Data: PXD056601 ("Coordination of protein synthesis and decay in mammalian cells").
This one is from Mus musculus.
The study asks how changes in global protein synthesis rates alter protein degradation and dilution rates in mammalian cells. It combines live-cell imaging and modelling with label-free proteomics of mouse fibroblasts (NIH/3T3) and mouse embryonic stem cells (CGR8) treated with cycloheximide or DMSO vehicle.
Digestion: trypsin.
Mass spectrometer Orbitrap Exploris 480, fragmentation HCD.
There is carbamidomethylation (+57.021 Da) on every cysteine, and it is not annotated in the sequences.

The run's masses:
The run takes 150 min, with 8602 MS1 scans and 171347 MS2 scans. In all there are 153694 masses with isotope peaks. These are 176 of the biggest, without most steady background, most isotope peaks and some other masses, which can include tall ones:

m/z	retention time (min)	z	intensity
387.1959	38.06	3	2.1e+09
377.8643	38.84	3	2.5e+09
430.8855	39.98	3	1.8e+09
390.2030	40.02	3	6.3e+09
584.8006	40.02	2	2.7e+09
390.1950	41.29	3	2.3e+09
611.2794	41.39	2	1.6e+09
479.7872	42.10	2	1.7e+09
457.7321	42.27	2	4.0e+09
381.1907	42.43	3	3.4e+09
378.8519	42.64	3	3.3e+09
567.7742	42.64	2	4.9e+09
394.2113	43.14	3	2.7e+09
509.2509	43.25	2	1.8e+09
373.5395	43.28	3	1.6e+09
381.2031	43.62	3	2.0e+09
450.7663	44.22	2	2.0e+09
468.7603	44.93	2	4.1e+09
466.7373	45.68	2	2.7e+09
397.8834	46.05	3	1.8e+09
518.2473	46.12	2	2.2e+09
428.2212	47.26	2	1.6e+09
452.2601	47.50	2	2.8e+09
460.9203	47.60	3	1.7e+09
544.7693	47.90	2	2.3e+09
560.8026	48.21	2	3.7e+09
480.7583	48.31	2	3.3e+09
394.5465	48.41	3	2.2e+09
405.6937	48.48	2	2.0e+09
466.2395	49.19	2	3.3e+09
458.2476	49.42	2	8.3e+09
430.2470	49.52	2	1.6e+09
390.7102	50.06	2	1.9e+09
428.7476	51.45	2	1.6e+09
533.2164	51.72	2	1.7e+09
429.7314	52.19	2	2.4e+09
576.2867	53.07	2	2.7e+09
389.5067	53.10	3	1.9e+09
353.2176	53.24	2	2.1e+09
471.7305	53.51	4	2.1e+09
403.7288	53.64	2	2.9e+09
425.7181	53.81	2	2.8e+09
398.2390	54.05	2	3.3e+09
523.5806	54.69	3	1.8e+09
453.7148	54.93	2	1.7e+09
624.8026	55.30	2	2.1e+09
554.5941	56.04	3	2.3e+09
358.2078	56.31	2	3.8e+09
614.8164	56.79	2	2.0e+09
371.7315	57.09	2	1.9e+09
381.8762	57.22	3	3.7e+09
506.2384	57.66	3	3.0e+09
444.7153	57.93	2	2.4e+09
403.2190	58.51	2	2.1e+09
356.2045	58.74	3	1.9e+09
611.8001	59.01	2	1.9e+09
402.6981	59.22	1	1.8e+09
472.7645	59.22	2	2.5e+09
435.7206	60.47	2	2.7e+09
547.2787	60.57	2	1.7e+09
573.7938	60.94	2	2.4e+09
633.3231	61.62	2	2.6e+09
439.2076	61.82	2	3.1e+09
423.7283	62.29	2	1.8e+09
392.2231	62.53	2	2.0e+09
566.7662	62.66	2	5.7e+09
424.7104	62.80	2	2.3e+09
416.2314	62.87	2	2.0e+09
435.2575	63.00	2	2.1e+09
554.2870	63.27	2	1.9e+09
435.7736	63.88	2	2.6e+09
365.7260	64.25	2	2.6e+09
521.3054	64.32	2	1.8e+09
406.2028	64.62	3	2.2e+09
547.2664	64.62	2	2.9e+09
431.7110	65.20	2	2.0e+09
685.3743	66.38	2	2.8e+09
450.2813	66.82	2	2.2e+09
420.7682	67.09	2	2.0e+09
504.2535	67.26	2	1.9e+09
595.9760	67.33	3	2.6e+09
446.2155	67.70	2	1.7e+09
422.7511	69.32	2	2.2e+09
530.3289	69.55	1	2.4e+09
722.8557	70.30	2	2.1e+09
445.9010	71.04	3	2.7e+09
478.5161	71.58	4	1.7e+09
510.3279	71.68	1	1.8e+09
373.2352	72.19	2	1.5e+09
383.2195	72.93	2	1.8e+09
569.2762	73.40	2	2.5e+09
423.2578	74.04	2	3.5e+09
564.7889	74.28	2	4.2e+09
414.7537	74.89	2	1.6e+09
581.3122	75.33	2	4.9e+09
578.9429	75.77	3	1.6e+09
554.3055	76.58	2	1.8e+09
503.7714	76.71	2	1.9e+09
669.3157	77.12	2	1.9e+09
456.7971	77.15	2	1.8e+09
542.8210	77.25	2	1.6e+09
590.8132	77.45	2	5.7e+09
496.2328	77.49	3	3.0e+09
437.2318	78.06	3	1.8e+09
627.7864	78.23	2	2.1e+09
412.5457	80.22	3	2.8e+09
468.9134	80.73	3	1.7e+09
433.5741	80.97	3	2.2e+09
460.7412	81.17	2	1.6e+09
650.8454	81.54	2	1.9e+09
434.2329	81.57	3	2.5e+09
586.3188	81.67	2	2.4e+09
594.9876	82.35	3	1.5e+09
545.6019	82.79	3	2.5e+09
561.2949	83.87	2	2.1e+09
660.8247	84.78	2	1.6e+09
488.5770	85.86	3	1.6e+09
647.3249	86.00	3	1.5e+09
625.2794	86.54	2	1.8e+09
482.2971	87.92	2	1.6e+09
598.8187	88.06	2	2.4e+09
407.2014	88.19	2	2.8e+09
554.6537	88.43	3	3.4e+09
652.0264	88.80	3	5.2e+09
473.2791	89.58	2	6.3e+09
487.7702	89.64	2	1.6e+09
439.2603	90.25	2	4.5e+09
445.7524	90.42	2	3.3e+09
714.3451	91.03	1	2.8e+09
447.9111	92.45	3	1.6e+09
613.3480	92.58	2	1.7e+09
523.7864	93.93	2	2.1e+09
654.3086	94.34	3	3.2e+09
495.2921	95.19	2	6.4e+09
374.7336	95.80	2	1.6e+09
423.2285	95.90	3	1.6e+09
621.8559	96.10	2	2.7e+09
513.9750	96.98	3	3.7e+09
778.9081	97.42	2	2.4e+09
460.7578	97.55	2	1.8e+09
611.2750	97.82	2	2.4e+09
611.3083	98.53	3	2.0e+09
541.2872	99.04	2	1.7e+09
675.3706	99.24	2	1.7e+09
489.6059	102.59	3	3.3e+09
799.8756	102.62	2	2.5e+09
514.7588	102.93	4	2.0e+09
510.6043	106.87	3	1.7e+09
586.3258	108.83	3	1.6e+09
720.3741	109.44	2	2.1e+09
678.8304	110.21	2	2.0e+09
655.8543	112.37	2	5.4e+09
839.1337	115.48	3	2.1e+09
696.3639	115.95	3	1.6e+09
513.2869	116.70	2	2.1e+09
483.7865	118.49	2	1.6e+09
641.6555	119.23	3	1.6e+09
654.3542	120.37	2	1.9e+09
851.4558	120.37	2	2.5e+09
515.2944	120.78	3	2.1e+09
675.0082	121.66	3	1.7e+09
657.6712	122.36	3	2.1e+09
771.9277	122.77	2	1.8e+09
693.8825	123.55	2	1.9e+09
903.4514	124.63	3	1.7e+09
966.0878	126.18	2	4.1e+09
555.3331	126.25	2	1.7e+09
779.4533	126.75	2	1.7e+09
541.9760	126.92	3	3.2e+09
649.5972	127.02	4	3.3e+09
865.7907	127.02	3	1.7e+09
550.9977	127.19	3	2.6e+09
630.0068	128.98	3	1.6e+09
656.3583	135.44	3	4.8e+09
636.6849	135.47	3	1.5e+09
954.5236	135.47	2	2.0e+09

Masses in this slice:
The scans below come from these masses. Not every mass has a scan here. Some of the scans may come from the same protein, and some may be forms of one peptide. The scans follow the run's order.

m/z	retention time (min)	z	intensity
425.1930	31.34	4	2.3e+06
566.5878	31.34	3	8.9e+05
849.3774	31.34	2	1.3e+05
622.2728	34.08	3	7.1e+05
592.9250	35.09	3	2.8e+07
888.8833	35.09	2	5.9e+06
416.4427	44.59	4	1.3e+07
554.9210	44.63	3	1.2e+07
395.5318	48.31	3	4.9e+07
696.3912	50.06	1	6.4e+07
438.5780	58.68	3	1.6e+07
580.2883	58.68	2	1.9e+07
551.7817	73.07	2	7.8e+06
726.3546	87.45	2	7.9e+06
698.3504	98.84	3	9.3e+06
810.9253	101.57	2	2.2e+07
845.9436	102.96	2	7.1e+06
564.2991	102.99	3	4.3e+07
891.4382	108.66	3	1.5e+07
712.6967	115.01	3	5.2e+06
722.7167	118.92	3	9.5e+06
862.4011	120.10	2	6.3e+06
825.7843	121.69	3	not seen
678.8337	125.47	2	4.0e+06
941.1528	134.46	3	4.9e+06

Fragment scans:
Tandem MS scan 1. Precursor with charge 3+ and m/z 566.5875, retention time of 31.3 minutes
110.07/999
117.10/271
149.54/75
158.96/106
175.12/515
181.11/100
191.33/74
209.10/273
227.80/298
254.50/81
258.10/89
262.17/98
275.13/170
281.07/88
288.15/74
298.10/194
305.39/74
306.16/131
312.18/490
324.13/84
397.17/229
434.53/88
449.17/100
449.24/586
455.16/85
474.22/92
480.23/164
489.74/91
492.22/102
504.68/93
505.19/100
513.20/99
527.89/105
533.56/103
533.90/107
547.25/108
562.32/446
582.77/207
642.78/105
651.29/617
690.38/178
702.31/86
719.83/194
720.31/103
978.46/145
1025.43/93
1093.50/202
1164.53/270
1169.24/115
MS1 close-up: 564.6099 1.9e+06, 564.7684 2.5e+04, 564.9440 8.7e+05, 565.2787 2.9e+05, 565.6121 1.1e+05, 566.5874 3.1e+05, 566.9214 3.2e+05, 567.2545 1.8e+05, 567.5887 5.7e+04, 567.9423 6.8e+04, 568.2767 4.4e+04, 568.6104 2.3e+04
Interpreted peaks:
y1 175.12
y2 312.18
y3 449.24
y4 562.32
y5 690.38
y7 978.46
y7++ 489.74
y8 1093.50
y8++ 547.25
y9 1164.53
y9++ 582.77
y10++ 651.29
y11++ 719.83
y12+++ 533.56
b3 397.17
b8++ 504.68
y10-NH3++ 642.78
internal-HA-CO 181.11
internal-HA 209.10
internal-HH 275.13
internal-CH 298.10
internal-HAD 324.13
immonium H 110.07
Best match: VCHHADCQQLHHR
Reliability: 0.99
Could also be: none

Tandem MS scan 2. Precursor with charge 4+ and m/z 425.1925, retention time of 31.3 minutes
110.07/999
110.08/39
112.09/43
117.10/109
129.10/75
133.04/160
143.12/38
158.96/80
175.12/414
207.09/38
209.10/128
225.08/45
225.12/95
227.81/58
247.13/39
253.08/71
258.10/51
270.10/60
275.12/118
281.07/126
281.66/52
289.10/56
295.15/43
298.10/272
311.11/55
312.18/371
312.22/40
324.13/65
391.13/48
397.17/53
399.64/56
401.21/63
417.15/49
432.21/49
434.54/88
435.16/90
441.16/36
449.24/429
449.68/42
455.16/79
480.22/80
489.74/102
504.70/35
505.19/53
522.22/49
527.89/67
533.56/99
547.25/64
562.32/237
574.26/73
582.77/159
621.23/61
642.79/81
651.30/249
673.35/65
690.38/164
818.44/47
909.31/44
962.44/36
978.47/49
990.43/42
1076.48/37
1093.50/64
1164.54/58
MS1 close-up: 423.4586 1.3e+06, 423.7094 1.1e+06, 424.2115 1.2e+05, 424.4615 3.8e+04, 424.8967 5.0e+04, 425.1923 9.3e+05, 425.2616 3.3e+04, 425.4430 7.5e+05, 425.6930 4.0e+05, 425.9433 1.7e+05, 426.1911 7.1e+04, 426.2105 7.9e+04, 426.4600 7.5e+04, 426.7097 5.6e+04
The same neutral mass as scan 1, in a different charge state and at about the same time. Shared peaks include that scan's y7, y7++, y8, y8++, y9, y9++, y10++ and y12+++.
Interpreted peaks:
y1 175.12
y2 312.18
y3 449.24
y3++ 225.12
y4 562.32
y4++ 281.66
y5 690.38
y6 818.44
y7 978.47
y7++ 489.74
y8 1093.50
y8++ 547.25
y9 1164.54
y9++ 582.77
y10++ 651.30
y10+++ 434.54
y11+++ 480.22
y12+++ 533.56
b3 397.17
b8++ 504.70
y2-NH3 295.15
y3-NH3 432.21
y5-NH3 673.35
y6-NH3++ 401.21
y8-NH3 1076.48
y9-NH3++ 574.26
y10-NH3++ 642.79
internal-HA 209.10
internal-HH-CO 247.13
internal-CH-CO 270.10
internal-HH 275.12
internal-CQ 289.10
internal-CH 298.10
internal-HAD 324.13
internal-CHH 435.16
immonium H 110.07
immonium R-NH3 112.09
immonium C(cam) 133.04
Best match: VCHHADCQQLHHR
Reliability: 0.99
Could also be: none

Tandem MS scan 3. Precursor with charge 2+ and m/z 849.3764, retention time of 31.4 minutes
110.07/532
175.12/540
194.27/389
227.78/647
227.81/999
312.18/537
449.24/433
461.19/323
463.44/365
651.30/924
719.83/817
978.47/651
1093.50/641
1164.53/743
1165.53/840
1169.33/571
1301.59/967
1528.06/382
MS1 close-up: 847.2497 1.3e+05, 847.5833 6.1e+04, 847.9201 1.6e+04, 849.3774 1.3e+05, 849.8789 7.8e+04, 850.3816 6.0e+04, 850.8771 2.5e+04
The same neutral mass as scan 1, in a different charge state and at about the same time. Recurring here: that scan's y1, y2, y3, y7, y8, y9, y10++ and y11++.
Interpreted peaks:
y1 175.12
y2 312.18
y3 449.24
y7 978.47
y8 1093.50
y9 1164.53
y10 1301.59
y10++ 651.30
y11++ 719.83
immonium H 110.07
y9 13C 1165.53
Best match: VCHHADCQQLHHR
Reliability: 0.99
Could also be: none

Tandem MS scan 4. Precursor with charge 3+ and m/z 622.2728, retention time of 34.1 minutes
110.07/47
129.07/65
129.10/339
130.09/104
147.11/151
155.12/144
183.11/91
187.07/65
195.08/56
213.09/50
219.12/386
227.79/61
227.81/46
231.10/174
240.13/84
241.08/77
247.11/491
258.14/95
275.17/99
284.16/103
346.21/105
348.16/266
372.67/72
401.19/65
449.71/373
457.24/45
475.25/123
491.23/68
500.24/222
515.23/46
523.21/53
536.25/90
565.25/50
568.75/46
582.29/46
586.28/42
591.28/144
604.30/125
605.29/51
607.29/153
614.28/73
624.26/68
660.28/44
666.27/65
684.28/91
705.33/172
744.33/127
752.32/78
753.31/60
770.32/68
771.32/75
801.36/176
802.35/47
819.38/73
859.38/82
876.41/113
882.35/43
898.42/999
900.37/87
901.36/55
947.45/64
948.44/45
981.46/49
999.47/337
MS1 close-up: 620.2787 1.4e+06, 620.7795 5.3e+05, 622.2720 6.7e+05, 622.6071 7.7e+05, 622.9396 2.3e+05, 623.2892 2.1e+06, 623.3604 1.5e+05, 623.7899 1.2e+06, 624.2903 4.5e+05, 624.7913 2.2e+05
Interpreted peaks:
y1 147.11
y2 275.17
y3 346.21
y4 475.25
y5 604.30
y6 705.33
y7 819.38
y8 876.41
y9 947.45
y1-H2O 129.10
y1-NH3 130.09
y2-NH3 258.14
y4-H2O 457.24
y5-H2O 586.28
y7-H2O 801.36
y7-NH3 802.35
y7-H2O++ 401.19
y8-NH3 859.38
b2-H2O 241.08
b6-H2O 684.28
b7-H2O 771.32
b8-H2O 900.37
a2 231.10
Best match: EEGEKESEAGNTEEAQK
Reliability: 0.99
Could also be: none

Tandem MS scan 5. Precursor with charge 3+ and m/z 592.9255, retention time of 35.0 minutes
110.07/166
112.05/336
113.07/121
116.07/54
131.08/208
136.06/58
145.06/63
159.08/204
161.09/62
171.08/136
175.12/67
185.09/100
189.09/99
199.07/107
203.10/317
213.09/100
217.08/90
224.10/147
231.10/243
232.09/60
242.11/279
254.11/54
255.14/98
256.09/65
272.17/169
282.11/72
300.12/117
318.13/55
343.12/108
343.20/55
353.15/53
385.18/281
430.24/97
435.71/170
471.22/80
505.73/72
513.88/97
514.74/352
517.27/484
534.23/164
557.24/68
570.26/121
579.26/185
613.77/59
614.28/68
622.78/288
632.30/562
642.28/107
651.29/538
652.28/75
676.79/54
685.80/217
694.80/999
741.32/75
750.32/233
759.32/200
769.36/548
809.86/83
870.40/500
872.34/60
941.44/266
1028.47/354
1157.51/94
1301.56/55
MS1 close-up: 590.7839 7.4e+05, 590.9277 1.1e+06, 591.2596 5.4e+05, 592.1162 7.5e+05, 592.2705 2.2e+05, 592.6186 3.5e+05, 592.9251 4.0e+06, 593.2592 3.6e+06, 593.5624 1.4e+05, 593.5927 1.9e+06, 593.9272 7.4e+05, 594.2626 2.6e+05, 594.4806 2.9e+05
Interpreted peaks:
y1 175.12
y2 272.17
y4 430.24
y5 517.27
y6 632.30
y7 769.36
y7++ 385.18
y8 870.40
y8++ 435.71
y9 941.44
y9++ 471.22
y10 1028.47
y10++ 514.74
y11 1157.51
y11++ 579.26
y12++ 622.78
y13 1301.56
y13++ 651.29
y14++ 694.80
y15++ 759.32
b2 159.08
y2-NH3 255.14
y10-H2O++ 505.73
y11-H2O++ 570.26
y12-H2O++ 613.77
y13-H2O++ 642.28
y14-H2O++ 685.80
y15-H2O++ 750.32
b3-H2O 242.11
a2 131.08
internal-SG 145.06
internal-ST-CO 161.09
internal-ST-H2O 171.08
internal-ST 189.09
internal-ES-H2O 199.07
internal-TE-CO 203.10
internal-TE-H2O 213.09
internal-ES 217.08
internal-TE 231.10
internal-SGS 232.09
internal-STE-H2O 300.12
internal-STE 318.13
immonium H 110.07
Best match: ASTESGSESATHDSSAPR
Reliability: 0.99
Could also be: none

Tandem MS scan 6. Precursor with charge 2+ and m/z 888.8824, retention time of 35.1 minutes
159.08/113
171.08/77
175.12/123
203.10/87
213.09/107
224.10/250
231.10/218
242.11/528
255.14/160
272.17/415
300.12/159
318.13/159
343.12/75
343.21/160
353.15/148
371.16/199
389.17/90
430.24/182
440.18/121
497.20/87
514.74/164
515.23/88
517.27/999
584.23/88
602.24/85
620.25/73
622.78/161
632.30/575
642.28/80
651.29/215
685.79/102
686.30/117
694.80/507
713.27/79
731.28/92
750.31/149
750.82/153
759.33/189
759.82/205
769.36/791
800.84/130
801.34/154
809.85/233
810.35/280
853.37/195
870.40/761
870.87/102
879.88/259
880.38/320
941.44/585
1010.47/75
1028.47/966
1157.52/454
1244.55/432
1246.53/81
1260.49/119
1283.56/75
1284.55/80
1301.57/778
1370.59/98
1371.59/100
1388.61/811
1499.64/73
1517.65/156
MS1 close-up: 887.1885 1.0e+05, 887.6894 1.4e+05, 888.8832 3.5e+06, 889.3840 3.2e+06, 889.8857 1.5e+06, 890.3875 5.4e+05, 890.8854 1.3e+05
Same neutral mass as scan 5, in a different charge state and at about the same time. The peaks in common include that scan's y10, y10++, y11, y12++, y13, y13++, y14++ and y15++.
Interpreted peaks:
y1 175.12
y2 272.17
y3 343.21
y4 430.24
y5 517.27
y6 632.30
y7 769.36
y8 870.40
y9 941.44
y10 1028.47
y10++ 514.74
y11 1157.52
y12 1244.55
y12++ 622.78
y13 1301.57
y13++ 651.29
y14 1388.61
y14++ 694.80
y15 1517.65
y15++ 759.33
y16++ 809.85
y17++ 853.37
b2 159.08
b4 389.17
b7 620.25
b13 1260.49
y2-NH3 255.14
y13-H2O 1283.56
y13-NH3 1284.55
y13-H2O++ 642.28
y14-H2O 1370.59
y14-H2O++ 685.79
y14-NH3++ 686.30
y15-H2O 1499.64
y15-H2O++ 750.31
y16-H2O++ 800.84
y16-NH3++ 801.34
b3-H2O 242.11
b4-H2O 371.16
b7-H2O 602.24
b8-H2O 731.28
precursor-H2O++ 879.88
internal-TE-CO 203.10
internal-TE-H2O 213.09
internal-TE 231.10
internal-STE-H2O 300.12
internal-STE 318.13
y15++ 13C 759.82
y16++ 13C 810.35
precursor-H2O++ 13C 880.38
y14-H2O 13C 1371.59
Best match: ASTESGSESATHDSSAPR
Reliability: 0.99
Could also be: none

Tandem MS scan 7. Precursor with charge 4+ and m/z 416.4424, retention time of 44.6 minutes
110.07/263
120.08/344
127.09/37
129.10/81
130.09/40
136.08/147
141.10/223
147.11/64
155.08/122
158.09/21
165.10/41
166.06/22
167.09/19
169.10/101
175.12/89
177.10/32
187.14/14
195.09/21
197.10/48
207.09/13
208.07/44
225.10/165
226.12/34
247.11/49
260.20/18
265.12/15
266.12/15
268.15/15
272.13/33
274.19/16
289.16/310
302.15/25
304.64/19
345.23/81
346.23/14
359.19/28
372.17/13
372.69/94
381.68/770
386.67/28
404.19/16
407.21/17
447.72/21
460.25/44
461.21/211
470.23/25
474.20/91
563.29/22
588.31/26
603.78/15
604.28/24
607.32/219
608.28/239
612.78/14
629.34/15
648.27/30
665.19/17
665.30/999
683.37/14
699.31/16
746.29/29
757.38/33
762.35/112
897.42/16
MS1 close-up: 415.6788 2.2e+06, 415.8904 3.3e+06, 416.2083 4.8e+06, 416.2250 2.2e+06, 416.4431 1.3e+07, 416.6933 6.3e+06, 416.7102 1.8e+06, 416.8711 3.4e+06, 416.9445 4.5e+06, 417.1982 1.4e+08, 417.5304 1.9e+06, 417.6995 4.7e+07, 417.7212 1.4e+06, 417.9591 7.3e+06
Interpreted peaks:
y1 147.11
y2 260.20
y7 757.38
y8++ 447.72
y11++ 612.78
y1-H2O 129.10
y1-NH3 130.09
y11-H2O++ 603.78
immonium H 110.07
immonium F 120.08
immonium Y 136.08
Best match: FQYENSHGSSEHIK
Reliability: 0.90
Could also be: none
Probable second peptide in the scan: APGFGDNR, 2+, precursor 417.20. Ions: b2 169.10, y1 175.12, y2 289.16, y3 404.19, y4 461.21, y5 608.28, y6 665.30, y7 762.35

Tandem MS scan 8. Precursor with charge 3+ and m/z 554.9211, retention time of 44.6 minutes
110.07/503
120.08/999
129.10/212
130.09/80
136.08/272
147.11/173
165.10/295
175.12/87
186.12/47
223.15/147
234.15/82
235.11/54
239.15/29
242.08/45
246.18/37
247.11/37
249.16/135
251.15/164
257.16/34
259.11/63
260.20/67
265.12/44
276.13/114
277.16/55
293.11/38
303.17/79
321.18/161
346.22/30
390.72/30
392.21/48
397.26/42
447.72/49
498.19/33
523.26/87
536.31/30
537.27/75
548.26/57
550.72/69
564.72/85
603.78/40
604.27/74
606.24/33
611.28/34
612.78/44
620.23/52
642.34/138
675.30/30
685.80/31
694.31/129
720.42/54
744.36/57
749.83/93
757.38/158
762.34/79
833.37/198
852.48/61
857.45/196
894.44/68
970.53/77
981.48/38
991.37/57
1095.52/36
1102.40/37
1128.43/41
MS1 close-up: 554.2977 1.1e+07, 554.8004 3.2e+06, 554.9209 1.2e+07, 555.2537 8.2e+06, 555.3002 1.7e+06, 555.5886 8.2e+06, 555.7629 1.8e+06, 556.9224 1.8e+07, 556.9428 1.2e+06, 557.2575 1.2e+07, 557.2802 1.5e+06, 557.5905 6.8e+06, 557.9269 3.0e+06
Same neutral mass as scan 7, at another charge and at about the same time. Shared peaks include that scan's y1, y2, y7, y8++ and y11++.
Interpreted peaks:
y1 147.11
y2 260.20
y3 397.26
y7 757.38
y8 894.44
y8++ 447.72
y9 981.48
y10 1095.52
y10++ 548.26
y11++ 612.78
y12++ 694.31
b2 276.13
y1-H2O 129.10
y1-NH3 130.09
y11-H2O++ 603.78
y11-NH3++ 604.27
y12-NH3++ 685.80
b2-NH3 259.11
internal-HI-CO 223.15
internal-HI 251.15
internal-YE-CO 265.12
internal-YE 293.11
immonium H 110.07
immonium F 120.08
immonium Y 136.08
Best match: FQYENSHGSSEHIK
Reliability: 0.99
Could also be: none

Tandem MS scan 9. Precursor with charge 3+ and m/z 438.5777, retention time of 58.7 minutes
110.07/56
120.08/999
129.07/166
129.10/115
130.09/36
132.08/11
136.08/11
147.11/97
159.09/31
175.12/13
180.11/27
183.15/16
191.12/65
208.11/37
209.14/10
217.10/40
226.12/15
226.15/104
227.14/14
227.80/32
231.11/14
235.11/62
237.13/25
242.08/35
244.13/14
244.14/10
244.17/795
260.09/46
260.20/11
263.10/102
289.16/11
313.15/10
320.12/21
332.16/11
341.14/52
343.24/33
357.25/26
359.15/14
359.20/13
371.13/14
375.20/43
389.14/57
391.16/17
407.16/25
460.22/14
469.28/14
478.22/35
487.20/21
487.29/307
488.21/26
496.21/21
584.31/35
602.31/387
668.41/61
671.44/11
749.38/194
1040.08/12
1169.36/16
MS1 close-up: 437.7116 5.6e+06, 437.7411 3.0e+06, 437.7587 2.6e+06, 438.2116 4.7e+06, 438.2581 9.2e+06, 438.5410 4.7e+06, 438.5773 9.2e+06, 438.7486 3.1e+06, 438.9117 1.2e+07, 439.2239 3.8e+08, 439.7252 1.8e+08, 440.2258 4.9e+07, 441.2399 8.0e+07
Interpreted peaks: nothing assigned
Best match: no peptide assigned
Some peaks fit a peptide that may have been co-isolated: GAFDGSVPK, 2+, precursor 439.22. Ions: b2 129.07, y1 147.11, y2 244.17, y3 343.24, b4 391.16, y5 487.29, y6 602.31, y7 749.38

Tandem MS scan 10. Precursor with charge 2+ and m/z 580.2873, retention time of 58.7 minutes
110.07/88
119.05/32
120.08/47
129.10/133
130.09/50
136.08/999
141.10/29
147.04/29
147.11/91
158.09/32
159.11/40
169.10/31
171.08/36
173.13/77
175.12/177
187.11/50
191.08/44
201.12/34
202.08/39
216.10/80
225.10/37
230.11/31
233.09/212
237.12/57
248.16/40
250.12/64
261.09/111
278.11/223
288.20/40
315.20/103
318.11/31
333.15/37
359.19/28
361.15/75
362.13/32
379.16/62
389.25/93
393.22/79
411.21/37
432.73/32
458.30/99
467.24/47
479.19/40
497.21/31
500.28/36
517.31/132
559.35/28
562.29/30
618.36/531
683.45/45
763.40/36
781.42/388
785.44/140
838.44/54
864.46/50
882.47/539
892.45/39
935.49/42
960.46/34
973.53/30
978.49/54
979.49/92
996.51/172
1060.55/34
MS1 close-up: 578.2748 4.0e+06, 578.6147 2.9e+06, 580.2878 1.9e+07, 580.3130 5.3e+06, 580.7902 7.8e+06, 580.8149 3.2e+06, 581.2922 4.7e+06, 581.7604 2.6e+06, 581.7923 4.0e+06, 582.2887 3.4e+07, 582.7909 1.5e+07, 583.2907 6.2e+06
Interpreted peaks:
y1 175.12
y2 288.20
y3 389.25
y4 517.31
y5 618.36
y6 781.42
y7 882.47
y8 996.51
b2 278.11
b3 379.16
y1-NH3 158.09
y4-NH3 500.28
y6-H2O 763.40
y7-H2O 864.46
y7-H2O++ 432.73
y8-H2O 978.49
y8-NH3 979.49
b2-NH3 261.09
b3-H2O 361.15
b3-NH3 362.13
a2 250.12
internal-NT 216.10
internal-TQ 230.11
immonium Y 136.08
Best match: YNTYTQTLR
Reliability: 0.99
Could also be: none

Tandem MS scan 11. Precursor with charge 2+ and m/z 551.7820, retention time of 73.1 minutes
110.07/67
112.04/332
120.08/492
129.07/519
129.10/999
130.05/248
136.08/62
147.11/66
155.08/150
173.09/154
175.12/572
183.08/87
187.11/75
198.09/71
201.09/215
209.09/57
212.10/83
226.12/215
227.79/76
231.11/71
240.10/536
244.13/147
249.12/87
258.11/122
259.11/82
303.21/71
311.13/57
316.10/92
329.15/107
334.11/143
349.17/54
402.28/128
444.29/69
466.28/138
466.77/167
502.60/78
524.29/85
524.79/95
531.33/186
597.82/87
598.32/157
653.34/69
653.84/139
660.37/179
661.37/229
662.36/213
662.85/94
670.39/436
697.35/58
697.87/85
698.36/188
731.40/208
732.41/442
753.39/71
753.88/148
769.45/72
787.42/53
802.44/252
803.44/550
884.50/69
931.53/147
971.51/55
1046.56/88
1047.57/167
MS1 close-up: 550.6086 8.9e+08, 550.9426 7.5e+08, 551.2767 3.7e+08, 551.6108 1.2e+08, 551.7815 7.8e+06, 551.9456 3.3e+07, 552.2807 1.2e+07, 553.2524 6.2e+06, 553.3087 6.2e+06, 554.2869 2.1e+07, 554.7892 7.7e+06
Interpreted peaks:
y1 175.12
y4 444.29
y6 670.39
y7 769.45
y8 884.50
y9 971.51
b3 334.11
b3-H2O 316.10
Best match: MSDVPEGVIR
Reliability: 0.90
Could also be: none

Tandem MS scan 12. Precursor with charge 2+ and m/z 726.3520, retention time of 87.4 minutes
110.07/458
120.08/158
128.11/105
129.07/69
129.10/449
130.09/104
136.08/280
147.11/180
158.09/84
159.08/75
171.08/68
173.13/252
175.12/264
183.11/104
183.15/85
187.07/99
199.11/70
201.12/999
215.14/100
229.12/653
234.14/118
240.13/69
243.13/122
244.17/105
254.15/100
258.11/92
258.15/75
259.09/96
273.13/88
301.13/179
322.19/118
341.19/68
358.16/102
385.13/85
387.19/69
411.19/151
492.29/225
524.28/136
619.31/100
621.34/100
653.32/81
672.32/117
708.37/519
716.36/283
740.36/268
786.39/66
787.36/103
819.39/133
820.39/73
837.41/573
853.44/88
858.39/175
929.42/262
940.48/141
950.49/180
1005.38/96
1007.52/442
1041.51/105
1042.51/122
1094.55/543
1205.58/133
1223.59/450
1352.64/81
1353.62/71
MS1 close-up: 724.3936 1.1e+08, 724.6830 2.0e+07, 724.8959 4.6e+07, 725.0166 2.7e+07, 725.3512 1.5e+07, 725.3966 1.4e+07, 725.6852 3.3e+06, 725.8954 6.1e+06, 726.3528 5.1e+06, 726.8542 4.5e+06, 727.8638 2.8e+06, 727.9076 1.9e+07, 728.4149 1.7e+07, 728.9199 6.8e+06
Interpreted peaks:
y1 175.12
y2 322.19
y4 492.29
y5 621.34
y6 708.37
y7 837.41
y8 950.49
y9 1007.52
y10 1094.55
y11 1223.59
y12 1352.64
b2 229.12
b3 358.16
y1-NH3 158.09
y7-H2O 819.39
y7-NH3 820.39
y11-H2O 1205.58
a2 201.12
internal-EG-CO 159.08
internal-EG 187.07
internal-LE-CO 215.14
internal-SGL-H2O 240.13
internal-LE 243.13
internal-SGL 258.15
internal-EE 259.09
internal-ESGL 387.19
immonium F 120.08
Best match: VEESGLESEGIFR
Reliability: 0.99
Could also be: none

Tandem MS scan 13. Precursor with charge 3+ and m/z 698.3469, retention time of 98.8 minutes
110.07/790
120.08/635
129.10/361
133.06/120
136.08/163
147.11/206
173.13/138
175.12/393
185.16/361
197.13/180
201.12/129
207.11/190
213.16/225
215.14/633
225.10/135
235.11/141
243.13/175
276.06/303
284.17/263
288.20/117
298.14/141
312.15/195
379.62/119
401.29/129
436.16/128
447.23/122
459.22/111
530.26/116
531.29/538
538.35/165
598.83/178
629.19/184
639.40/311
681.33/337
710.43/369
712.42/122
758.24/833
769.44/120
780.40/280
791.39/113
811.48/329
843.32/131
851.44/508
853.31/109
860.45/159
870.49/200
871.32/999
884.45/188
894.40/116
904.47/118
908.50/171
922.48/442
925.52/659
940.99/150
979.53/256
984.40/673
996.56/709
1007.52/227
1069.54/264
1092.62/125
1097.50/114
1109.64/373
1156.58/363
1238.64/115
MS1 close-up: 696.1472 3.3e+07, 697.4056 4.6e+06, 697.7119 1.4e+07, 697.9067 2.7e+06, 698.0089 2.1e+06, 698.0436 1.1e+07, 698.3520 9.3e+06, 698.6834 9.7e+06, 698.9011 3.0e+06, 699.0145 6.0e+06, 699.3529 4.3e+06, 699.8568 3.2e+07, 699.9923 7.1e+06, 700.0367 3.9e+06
Interpreted peaks:
y1 175.12
y2 288.20
y3 401.29
y4 538.35
y5 639.40
y6 710.43
y7 811.48
y8 925.52
y9 996.56
y10 1109.64
b2 225.10
b5 629.19
b6 758.24
b6++ 379.62
b7 871.32
b7++ 436.16
b8 984.40
b9 1097.50
y8-NH3 908.50
y9-NH3 979.53
y10-NH3 1092.62
b7-H2O 853.31
internal-EL-CO 215.14
internal-EL 243.13
internal-DC 276.06
immonium H 110.07
Best match: HSDCEELLLANTATHIIR
Reliability: 0.90
Could also be: none

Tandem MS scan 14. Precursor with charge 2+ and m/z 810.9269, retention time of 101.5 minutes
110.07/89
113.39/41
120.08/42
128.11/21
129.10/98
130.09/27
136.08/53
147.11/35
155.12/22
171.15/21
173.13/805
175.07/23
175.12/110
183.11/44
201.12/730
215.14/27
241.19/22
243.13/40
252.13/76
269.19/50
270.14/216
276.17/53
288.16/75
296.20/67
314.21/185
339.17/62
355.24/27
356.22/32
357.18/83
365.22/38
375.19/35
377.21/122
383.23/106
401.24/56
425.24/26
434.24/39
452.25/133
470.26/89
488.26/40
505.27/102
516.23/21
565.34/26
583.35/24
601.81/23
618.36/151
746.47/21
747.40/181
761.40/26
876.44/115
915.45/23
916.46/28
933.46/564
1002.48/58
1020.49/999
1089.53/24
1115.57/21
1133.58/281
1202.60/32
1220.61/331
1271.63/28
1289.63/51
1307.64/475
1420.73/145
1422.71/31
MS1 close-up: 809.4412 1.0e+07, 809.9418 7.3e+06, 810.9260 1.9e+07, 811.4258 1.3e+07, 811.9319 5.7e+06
Interpreted peaks:
y1 175.12
y2 276.17
y3 377.21
y4 505.27
y5 618.36
y6 747.40
y7 876.44
y8 933.46
y9 1020.49
y10 1133.58
y11 1220.61
y12 1307.64
y13 1420.73
b2 201.12
b3 314.21
b4 401.24
y8-H2O 915.45
y9-H2O 1002.48
y10-H2O 1115.57
y11-H2O 1202.60
y11-H2O++ 601.81
y12-H2O 1289.63
b2-H2O 183.11
b3-H2O 296.20
b4-H2O 383.23
b5-H2O 470.26
b6-H2O 583.35
a2 173.13
internal-SS 175.07
internal-EL-CO 215.14
internal-EL 243.13
internal-LSS-H2O 270.14
internal-LSS 288.16
internal-SSLS 375.19
Best match: SILSSLSGEELQTTR
Reliability: 0.99
Could also be: none

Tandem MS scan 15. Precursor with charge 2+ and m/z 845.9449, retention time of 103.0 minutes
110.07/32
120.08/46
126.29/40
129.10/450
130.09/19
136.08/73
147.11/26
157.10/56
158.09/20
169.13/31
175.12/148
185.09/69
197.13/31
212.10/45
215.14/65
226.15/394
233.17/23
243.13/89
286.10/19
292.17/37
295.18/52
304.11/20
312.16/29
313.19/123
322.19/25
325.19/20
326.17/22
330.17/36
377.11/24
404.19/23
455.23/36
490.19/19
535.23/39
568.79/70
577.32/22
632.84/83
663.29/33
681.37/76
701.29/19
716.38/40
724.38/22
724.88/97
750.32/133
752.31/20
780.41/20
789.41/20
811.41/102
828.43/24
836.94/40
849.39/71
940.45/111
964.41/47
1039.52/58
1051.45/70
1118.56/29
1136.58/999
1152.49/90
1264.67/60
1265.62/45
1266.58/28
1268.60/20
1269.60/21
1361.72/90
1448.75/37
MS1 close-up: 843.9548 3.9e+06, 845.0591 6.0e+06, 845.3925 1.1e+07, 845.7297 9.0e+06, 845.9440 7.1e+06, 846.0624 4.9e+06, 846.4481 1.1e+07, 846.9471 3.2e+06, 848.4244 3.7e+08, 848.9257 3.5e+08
Interpreted peaks:
y1 175.12
y6 724.38
y7 811.41
y8 940.45
y9 1039.52
y10 1136.58
y10++ 568.79
y11 1264.67
y11++ 632.84
y12 1361.72
y12++ 681.37
y13 1448.75
y13++ 724.88
y14++ 789.41
b2 243.13
b3 330.17
y1-NH3 158.09
y10-H2O 1118.56
b3-H2O 312.16
a2 215.14
precursor-H2O++ 836.94
internal-SP-CO 157.10
internal-PV-CO 169.13
internal-SP 185.09
internal-PV 197.13
internal-PK 226.15
internal-SPK-H2O 295.18
internal-SPK 313.19
internal-PVE 326.17
immonium F 120.08
Best match: LESPKPVESFASMLR
Reliability: 0.99
Could also be: none
Probable second peptide in the scan: YKYPNISCELLTSDVSQMNDR, 3+, precursor 845.06. Ions: b2 292.17, y3 404.19, b3 455.23, y4 535.23, y5 663.29, y6 750.32, y7 849.39, y8 964.41, y9 1051.45, y10 1152.49, b10 1268.60

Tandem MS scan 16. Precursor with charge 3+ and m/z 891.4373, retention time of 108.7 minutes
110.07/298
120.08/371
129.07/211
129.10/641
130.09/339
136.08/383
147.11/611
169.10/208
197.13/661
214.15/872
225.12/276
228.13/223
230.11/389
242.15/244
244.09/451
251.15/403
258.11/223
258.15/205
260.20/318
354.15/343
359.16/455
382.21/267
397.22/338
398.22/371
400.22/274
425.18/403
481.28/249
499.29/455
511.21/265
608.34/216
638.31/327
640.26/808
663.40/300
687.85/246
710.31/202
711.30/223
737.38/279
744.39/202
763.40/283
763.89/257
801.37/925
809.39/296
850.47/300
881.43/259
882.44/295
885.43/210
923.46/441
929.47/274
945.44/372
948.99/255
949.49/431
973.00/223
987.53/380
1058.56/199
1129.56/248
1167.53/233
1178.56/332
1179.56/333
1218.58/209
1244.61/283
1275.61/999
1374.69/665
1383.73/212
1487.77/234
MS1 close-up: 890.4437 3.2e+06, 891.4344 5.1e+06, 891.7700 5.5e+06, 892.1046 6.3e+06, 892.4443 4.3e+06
Interpreted peaks:
y1 147.11
y2 260.20
y5 608.34
y6 737.38
y7 850.47
y8 987.53
y9 1058.56
y10 1218.58
y11 1275.61
y11++ 638.31
y12 1374.69
y12++ 687.85
y13 1487.77
y13++ 744.39
y16++ 923.46
y17++ 973.00
b2 242.15
y1-H2O 129.10
y1-NH3 130.09
y21-H2O++ 1178.56
b2-NH3 225.12
b5-NH3 511.21
b6-NH3 640.26
b7-H2O 710.31
b7-NH3 711.30
b8-H2O 809.39
b11-H2O 1167.53
a2 214.15
precursor-H2O+++ 885.43
internal-TQ 230.11
internal-NE 244.09
internal-HL 251.15
internal-QE 258.11
internal-TQE 359.16
internal-AVTQ 400.22
immonium H 110.07
immonium Y 136.08
Best match: QLGDNEAVTQEIVGCAHLENYALK
Reliability: 0.99
Could also be: none

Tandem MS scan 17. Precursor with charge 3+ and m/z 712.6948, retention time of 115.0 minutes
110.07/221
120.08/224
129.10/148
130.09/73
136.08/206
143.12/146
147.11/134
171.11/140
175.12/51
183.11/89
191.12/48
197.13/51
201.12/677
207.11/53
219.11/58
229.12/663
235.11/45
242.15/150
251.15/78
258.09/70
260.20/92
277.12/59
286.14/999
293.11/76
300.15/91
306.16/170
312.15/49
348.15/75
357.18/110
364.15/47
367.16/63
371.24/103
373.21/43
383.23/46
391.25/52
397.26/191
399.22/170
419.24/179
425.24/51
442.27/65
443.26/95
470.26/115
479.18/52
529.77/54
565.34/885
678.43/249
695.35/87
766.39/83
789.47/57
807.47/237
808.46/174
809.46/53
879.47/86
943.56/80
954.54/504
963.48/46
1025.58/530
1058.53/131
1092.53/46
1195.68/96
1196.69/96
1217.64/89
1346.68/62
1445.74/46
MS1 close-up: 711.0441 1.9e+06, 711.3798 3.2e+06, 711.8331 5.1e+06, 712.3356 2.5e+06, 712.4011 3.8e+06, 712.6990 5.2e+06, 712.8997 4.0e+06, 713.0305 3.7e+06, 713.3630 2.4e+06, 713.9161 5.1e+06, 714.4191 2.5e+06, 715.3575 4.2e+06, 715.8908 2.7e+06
Interpreted peaks:
y1 147.11
y2 260.20
y11 1217.64
y12 1346.68
y13 1445.74
b2 229.12
b3 300.15
y1-H2O 129.10
y1-NH3 130.09
a2 201.12
internal-AYE 364.15
internal-DAYE 479.18
immonium Y 136.08
Best match: IDAYEVVEGSNDEVDKLLK
Reliability: 0.90
Could also be: none
Probable second peptide in the scan: DLGLAFEIPAHIK, 2+, precursor 712.40. Ions: b3 286.14, y3 397.26, b4 399.22, b5 470.26, y5 565.34, y6 678.43, y7 807.47, y8 954.54, y9 1025.58, y11 1195.68

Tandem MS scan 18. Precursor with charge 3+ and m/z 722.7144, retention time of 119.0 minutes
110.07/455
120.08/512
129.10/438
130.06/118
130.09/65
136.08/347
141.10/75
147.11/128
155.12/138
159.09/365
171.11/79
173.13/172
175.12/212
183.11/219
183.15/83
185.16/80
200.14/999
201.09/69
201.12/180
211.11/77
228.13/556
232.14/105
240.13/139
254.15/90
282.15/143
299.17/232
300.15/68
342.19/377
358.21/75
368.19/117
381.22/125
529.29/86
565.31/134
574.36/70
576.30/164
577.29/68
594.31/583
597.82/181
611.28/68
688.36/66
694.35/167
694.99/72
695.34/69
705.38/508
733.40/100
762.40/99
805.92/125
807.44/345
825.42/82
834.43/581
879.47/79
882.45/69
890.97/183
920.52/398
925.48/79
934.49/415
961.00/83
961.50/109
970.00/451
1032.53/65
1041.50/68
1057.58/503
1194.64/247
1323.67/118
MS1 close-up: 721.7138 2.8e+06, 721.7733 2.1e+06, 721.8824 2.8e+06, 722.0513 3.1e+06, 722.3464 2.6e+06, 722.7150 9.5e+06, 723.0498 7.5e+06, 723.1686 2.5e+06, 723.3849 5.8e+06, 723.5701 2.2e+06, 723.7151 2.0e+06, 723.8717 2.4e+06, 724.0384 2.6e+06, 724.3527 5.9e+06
Interpreted peaks:
y1 175.12
y4 565.31
y5 694.35
y6 807.44
y7 920.52
y8 1057.58
y8++ 529.29
y9 1194.64
y9++ 597.82
y10 1323.67
y12++ 762.40
y13++ 805.92
y14++ 834.43
y15++ 890.97
y16++ 934.49
y17++ 970.00
b2 228.13
b3 299.17
y14-H2O++ 825.42
y16-H2O++ 925.48
y17-H2O++ 961.00
b2-NH3 211.11
b3-NH3 282.15
b4-H2O 368.19
a2 200.14
internal-IG 171.11
internal-SI-CO 173.13
internal-SI-H2O 183.11
internal-SI 201.12
immonium H 110.07
immonium Y 136.08
y17-H2O++ 13C 961.50
Best match: NLASIGSSLEHHIIENIYR
Reliability: 0.99
Could also be: none

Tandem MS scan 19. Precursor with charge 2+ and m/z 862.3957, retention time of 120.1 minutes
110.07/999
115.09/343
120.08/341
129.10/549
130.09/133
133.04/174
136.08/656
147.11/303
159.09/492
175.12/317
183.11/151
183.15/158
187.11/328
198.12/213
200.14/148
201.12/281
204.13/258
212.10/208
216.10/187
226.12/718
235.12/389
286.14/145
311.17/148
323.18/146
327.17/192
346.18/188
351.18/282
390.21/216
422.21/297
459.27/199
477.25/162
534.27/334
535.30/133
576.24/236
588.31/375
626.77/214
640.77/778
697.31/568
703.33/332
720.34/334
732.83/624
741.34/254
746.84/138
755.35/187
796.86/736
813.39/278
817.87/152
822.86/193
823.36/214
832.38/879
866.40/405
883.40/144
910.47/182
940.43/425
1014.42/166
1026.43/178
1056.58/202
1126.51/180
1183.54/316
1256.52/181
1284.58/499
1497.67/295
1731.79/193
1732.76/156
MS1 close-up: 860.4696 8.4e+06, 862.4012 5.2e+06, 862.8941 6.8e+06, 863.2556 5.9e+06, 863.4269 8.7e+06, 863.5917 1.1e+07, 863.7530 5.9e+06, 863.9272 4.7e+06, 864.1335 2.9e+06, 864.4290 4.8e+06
Interpreted peaks:
y1 147.11
y2 204.13
y3 390.21
y4 477.25
y5 534.27
y6 720.34
y7 883.40
y8 940.43
y9 1126.51
y10 1183.54
y11 1284.58
y13++ 755.35
y1-H2O 129.10
y1-NH3 130.09
y7-NH3 866.40
y13-NH3++ 746.84
a2 187.11
internal-PQT 327.17
immonium Y 136.08
immonium W 159.09
Best match: DVPQTGWGYWGSWGK
Reliability: 0.99
Could also be: none

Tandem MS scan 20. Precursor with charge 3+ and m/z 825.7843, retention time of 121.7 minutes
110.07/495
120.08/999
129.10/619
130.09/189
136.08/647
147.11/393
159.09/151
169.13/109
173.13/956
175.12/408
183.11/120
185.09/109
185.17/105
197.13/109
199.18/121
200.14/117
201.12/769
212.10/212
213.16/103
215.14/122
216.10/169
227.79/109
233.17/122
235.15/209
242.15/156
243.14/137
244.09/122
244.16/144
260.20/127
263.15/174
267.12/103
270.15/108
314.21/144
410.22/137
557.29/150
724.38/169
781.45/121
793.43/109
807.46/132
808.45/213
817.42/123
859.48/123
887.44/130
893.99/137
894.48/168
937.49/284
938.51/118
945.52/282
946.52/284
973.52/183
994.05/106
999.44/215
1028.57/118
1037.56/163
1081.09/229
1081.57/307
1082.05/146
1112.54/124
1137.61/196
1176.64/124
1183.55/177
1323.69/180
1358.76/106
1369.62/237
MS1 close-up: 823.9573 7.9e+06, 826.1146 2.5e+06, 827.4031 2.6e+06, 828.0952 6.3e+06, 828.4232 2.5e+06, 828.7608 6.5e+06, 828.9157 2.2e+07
Interpreted peaks:
y1 147.11
y2 260.20
y11 1358.76
y15++ 893.99
y16++ 937.49
y17++ 994.05
y18++ 1037.56
y19++ 1081.09
y20++ 1137.61
b2 201.12
b3 314.21
y1-H2O 129.10
y1-NH3 130.09
y18-H2O++ 1028.57
b2-H2O 183.11
a2 173.13
y15++ 13C 894.48
Best match: SILSSLSGEELQTTRLELEQLK isolated at M+1
Reliability: 0.90
Could also be: none

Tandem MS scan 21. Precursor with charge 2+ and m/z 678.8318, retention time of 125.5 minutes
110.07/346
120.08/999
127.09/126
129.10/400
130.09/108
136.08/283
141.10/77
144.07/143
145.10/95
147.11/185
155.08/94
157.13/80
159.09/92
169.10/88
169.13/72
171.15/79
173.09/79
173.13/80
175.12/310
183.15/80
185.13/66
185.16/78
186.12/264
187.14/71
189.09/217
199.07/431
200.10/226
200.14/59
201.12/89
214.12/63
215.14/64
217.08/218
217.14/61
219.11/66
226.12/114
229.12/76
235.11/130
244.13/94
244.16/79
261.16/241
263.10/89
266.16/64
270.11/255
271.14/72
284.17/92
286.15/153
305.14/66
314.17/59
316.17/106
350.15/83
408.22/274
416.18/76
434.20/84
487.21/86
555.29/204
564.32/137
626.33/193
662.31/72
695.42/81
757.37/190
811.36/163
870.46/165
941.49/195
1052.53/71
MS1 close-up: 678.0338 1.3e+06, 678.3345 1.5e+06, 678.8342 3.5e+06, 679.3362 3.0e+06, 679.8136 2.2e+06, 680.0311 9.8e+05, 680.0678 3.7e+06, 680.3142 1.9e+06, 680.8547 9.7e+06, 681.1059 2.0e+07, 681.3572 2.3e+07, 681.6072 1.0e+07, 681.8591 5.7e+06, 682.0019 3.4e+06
Interpreted peaks:
y1 147.11
y2 261.16
y3 408.22
y4 555.29
y5 626.33
y6 757.37
y7 870.46
y8 941.49
b2 217.08
b4 416.18
y1-H2O 129.10
y1-NH3 130.09
y2-NH3 244.13
y9-NH3 1052.53
b2-H2O 199.07
b3-H2O 270.11
a2 189.09
internal-TA-CO 145.10
internal-TA-H2O 155.08
internal-AL-CO 157.13
internal-TA 173.09
internal-AL 185.13
internal-AQ 200.10
internal-AF 219.11
internal-AQA 271.14
internal-ALM 316.17
internal-MAF 350.15
immonium F 120.08
Best match: DTAQALMAFFNK
Reliability: 0.99
Could also be: none

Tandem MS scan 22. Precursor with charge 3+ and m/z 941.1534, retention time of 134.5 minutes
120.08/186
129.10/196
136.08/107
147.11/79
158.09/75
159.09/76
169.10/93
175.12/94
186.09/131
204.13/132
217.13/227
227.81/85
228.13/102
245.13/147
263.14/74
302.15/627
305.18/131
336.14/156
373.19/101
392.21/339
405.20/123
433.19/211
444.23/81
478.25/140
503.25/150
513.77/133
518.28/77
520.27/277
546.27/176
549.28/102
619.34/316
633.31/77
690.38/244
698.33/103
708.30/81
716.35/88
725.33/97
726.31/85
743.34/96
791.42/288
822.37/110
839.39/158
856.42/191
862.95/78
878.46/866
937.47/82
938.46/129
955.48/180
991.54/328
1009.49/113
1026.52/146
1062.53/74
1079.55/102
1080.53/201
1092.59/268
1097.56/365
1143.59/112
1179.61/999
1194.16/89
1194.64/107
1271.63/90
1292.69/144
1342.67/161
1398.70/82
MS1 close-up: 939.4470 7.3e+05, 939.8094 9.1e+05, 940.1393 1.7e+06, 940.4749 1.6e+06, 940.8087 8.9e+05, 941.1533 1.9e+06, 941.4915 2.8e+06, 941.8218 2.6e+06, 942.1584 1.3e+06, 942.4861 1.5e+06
Interpreted peaks:
y1 147.11
y2 204.13
y3 305.18
y4 392.21
y5 520.27
y6 619.34
y7 690.38
y8 791.42
y9 878.46
y10 991.54
y11 1092.59
y12 1179.61
y13 1292.69
y17++ 862.95
b2 186.09
b8 743.34
b9 856.42
b10 955.48
b11 1026.52
b12 1097.56
b15 1398.70
y1-H2O 129.10
y5-NH3 503.25
b8-H2O 725.33
b8-NH3 726.31
b9-NH3 839.39
b10-H2O 937.47
b10-NH3 938.46
b11-NH3 1009.49
b12-H2O 1079.55
b12-NH3 1080.53
a2 158.09
internal-AP 169.10
internal-PF-CO 217.13
internal-VQ 228.13
internal-PF 245.13
internal-PFG 302.15
internal-FGM 336.14
internal-APFG 373.19
internal-PFGM 433.19
internal-PFGML 546.27
internal-PFGMLS 633.31
immonium F 120.08
Best match: NAGENGSLLVAAPFGMLSTISTAVQSTGK
Reliability: 0.99
Could also be: none

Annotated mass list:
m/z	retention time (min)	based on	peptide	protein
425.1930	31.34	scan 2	VCHHADCQQLHHR	Plekhg5
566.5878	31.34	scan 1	VCHHADCQQLHHR	Plekhg5
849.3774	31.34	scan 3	VCHHADCQQLHHR	Plekhg5
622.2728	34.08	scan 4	EEGEKESEAGNTEEAQK	Fam114a2
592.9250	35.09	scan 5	ASTESGSESATHDSSAPR	Mrps28
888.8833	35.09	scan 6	ASTESGSESATHDSSAPR	Mrps28
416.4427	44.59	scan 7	FQYENSHGSSEHIK	Arhgap28
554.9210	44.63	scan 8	FQYENSHGSSEHIK	Arhgap28
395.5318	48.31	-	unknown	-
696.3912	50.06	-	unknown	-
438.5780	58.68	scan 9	unknown	-
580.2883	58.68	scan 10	YNTYTQTLR	Arhgap28
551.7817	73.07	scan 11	MSDVPEGVIR	Arhgap28
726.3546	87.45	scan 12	VEESGLESEGIFR	Arhgap28
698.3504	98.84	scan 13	HSDCEELLLANTATHIIR	Arhgap28
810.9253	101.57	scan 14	SILSSLSGEELQTTR	Fam114a2
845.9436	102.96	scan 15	LESPKPVESFASMLR	Mrps28
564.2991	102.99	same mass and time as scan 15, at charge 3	LESPKPVESFASMLR	Mrps28
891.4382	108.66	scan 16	QLGDNEAVTQEIVGCAHLENYALK	Vta1
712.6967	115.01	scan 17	IDAYEVVEGSNDEVDKLLK	Plekhg5
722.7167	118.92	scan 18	NLASIGSSLEHHIIENIYR	Zfp871
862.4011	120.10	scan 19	DVPQTGWGYWGSWGK	Fam114a2
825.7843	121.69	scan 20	SILSSLSGEELQTTRLELEQLK isolated at M+1	Fam114a2
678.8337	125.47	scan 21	DTAQALMAFFNK	Arhgap28
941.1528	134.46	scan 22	NAGENGSLLVAAPFGMLSTISTAVQSTGK	Fam114a2

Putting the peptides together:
- Scans 1, 2, 3 and 17: 2 peptides of Pleckstrin homology domain-containing family G member 5 (Plekhg5, Q66T02). These scans cover residues 41-53 and 615-633 of its 1073 residues.
- Scans 4, 14, 19, 20 and 22: 5 peptides of Protein FAM114A2 (Fam114a2, Q8VE88). These scans cover residues 73-87, 135-163, 262-283 and 348-364 of its 497 residues.
- Scans 5, 6 and 15: 2 peptides of Small ribosomal subunit protein bS1m (Mrps28, Q9CY16). These scans cover residues 29-46 and 70-84 of its 186 residues.
- Scans 7, 8, 10, 11, 12, 13 and 21: 6 peptides of Rho GTPase-activating protein 28 (Arhgap28, Q8BN58). These scans cover residues 158-166, 413-425, 513-524, 554-571, 639-648 and 676-689 of its 729 residues.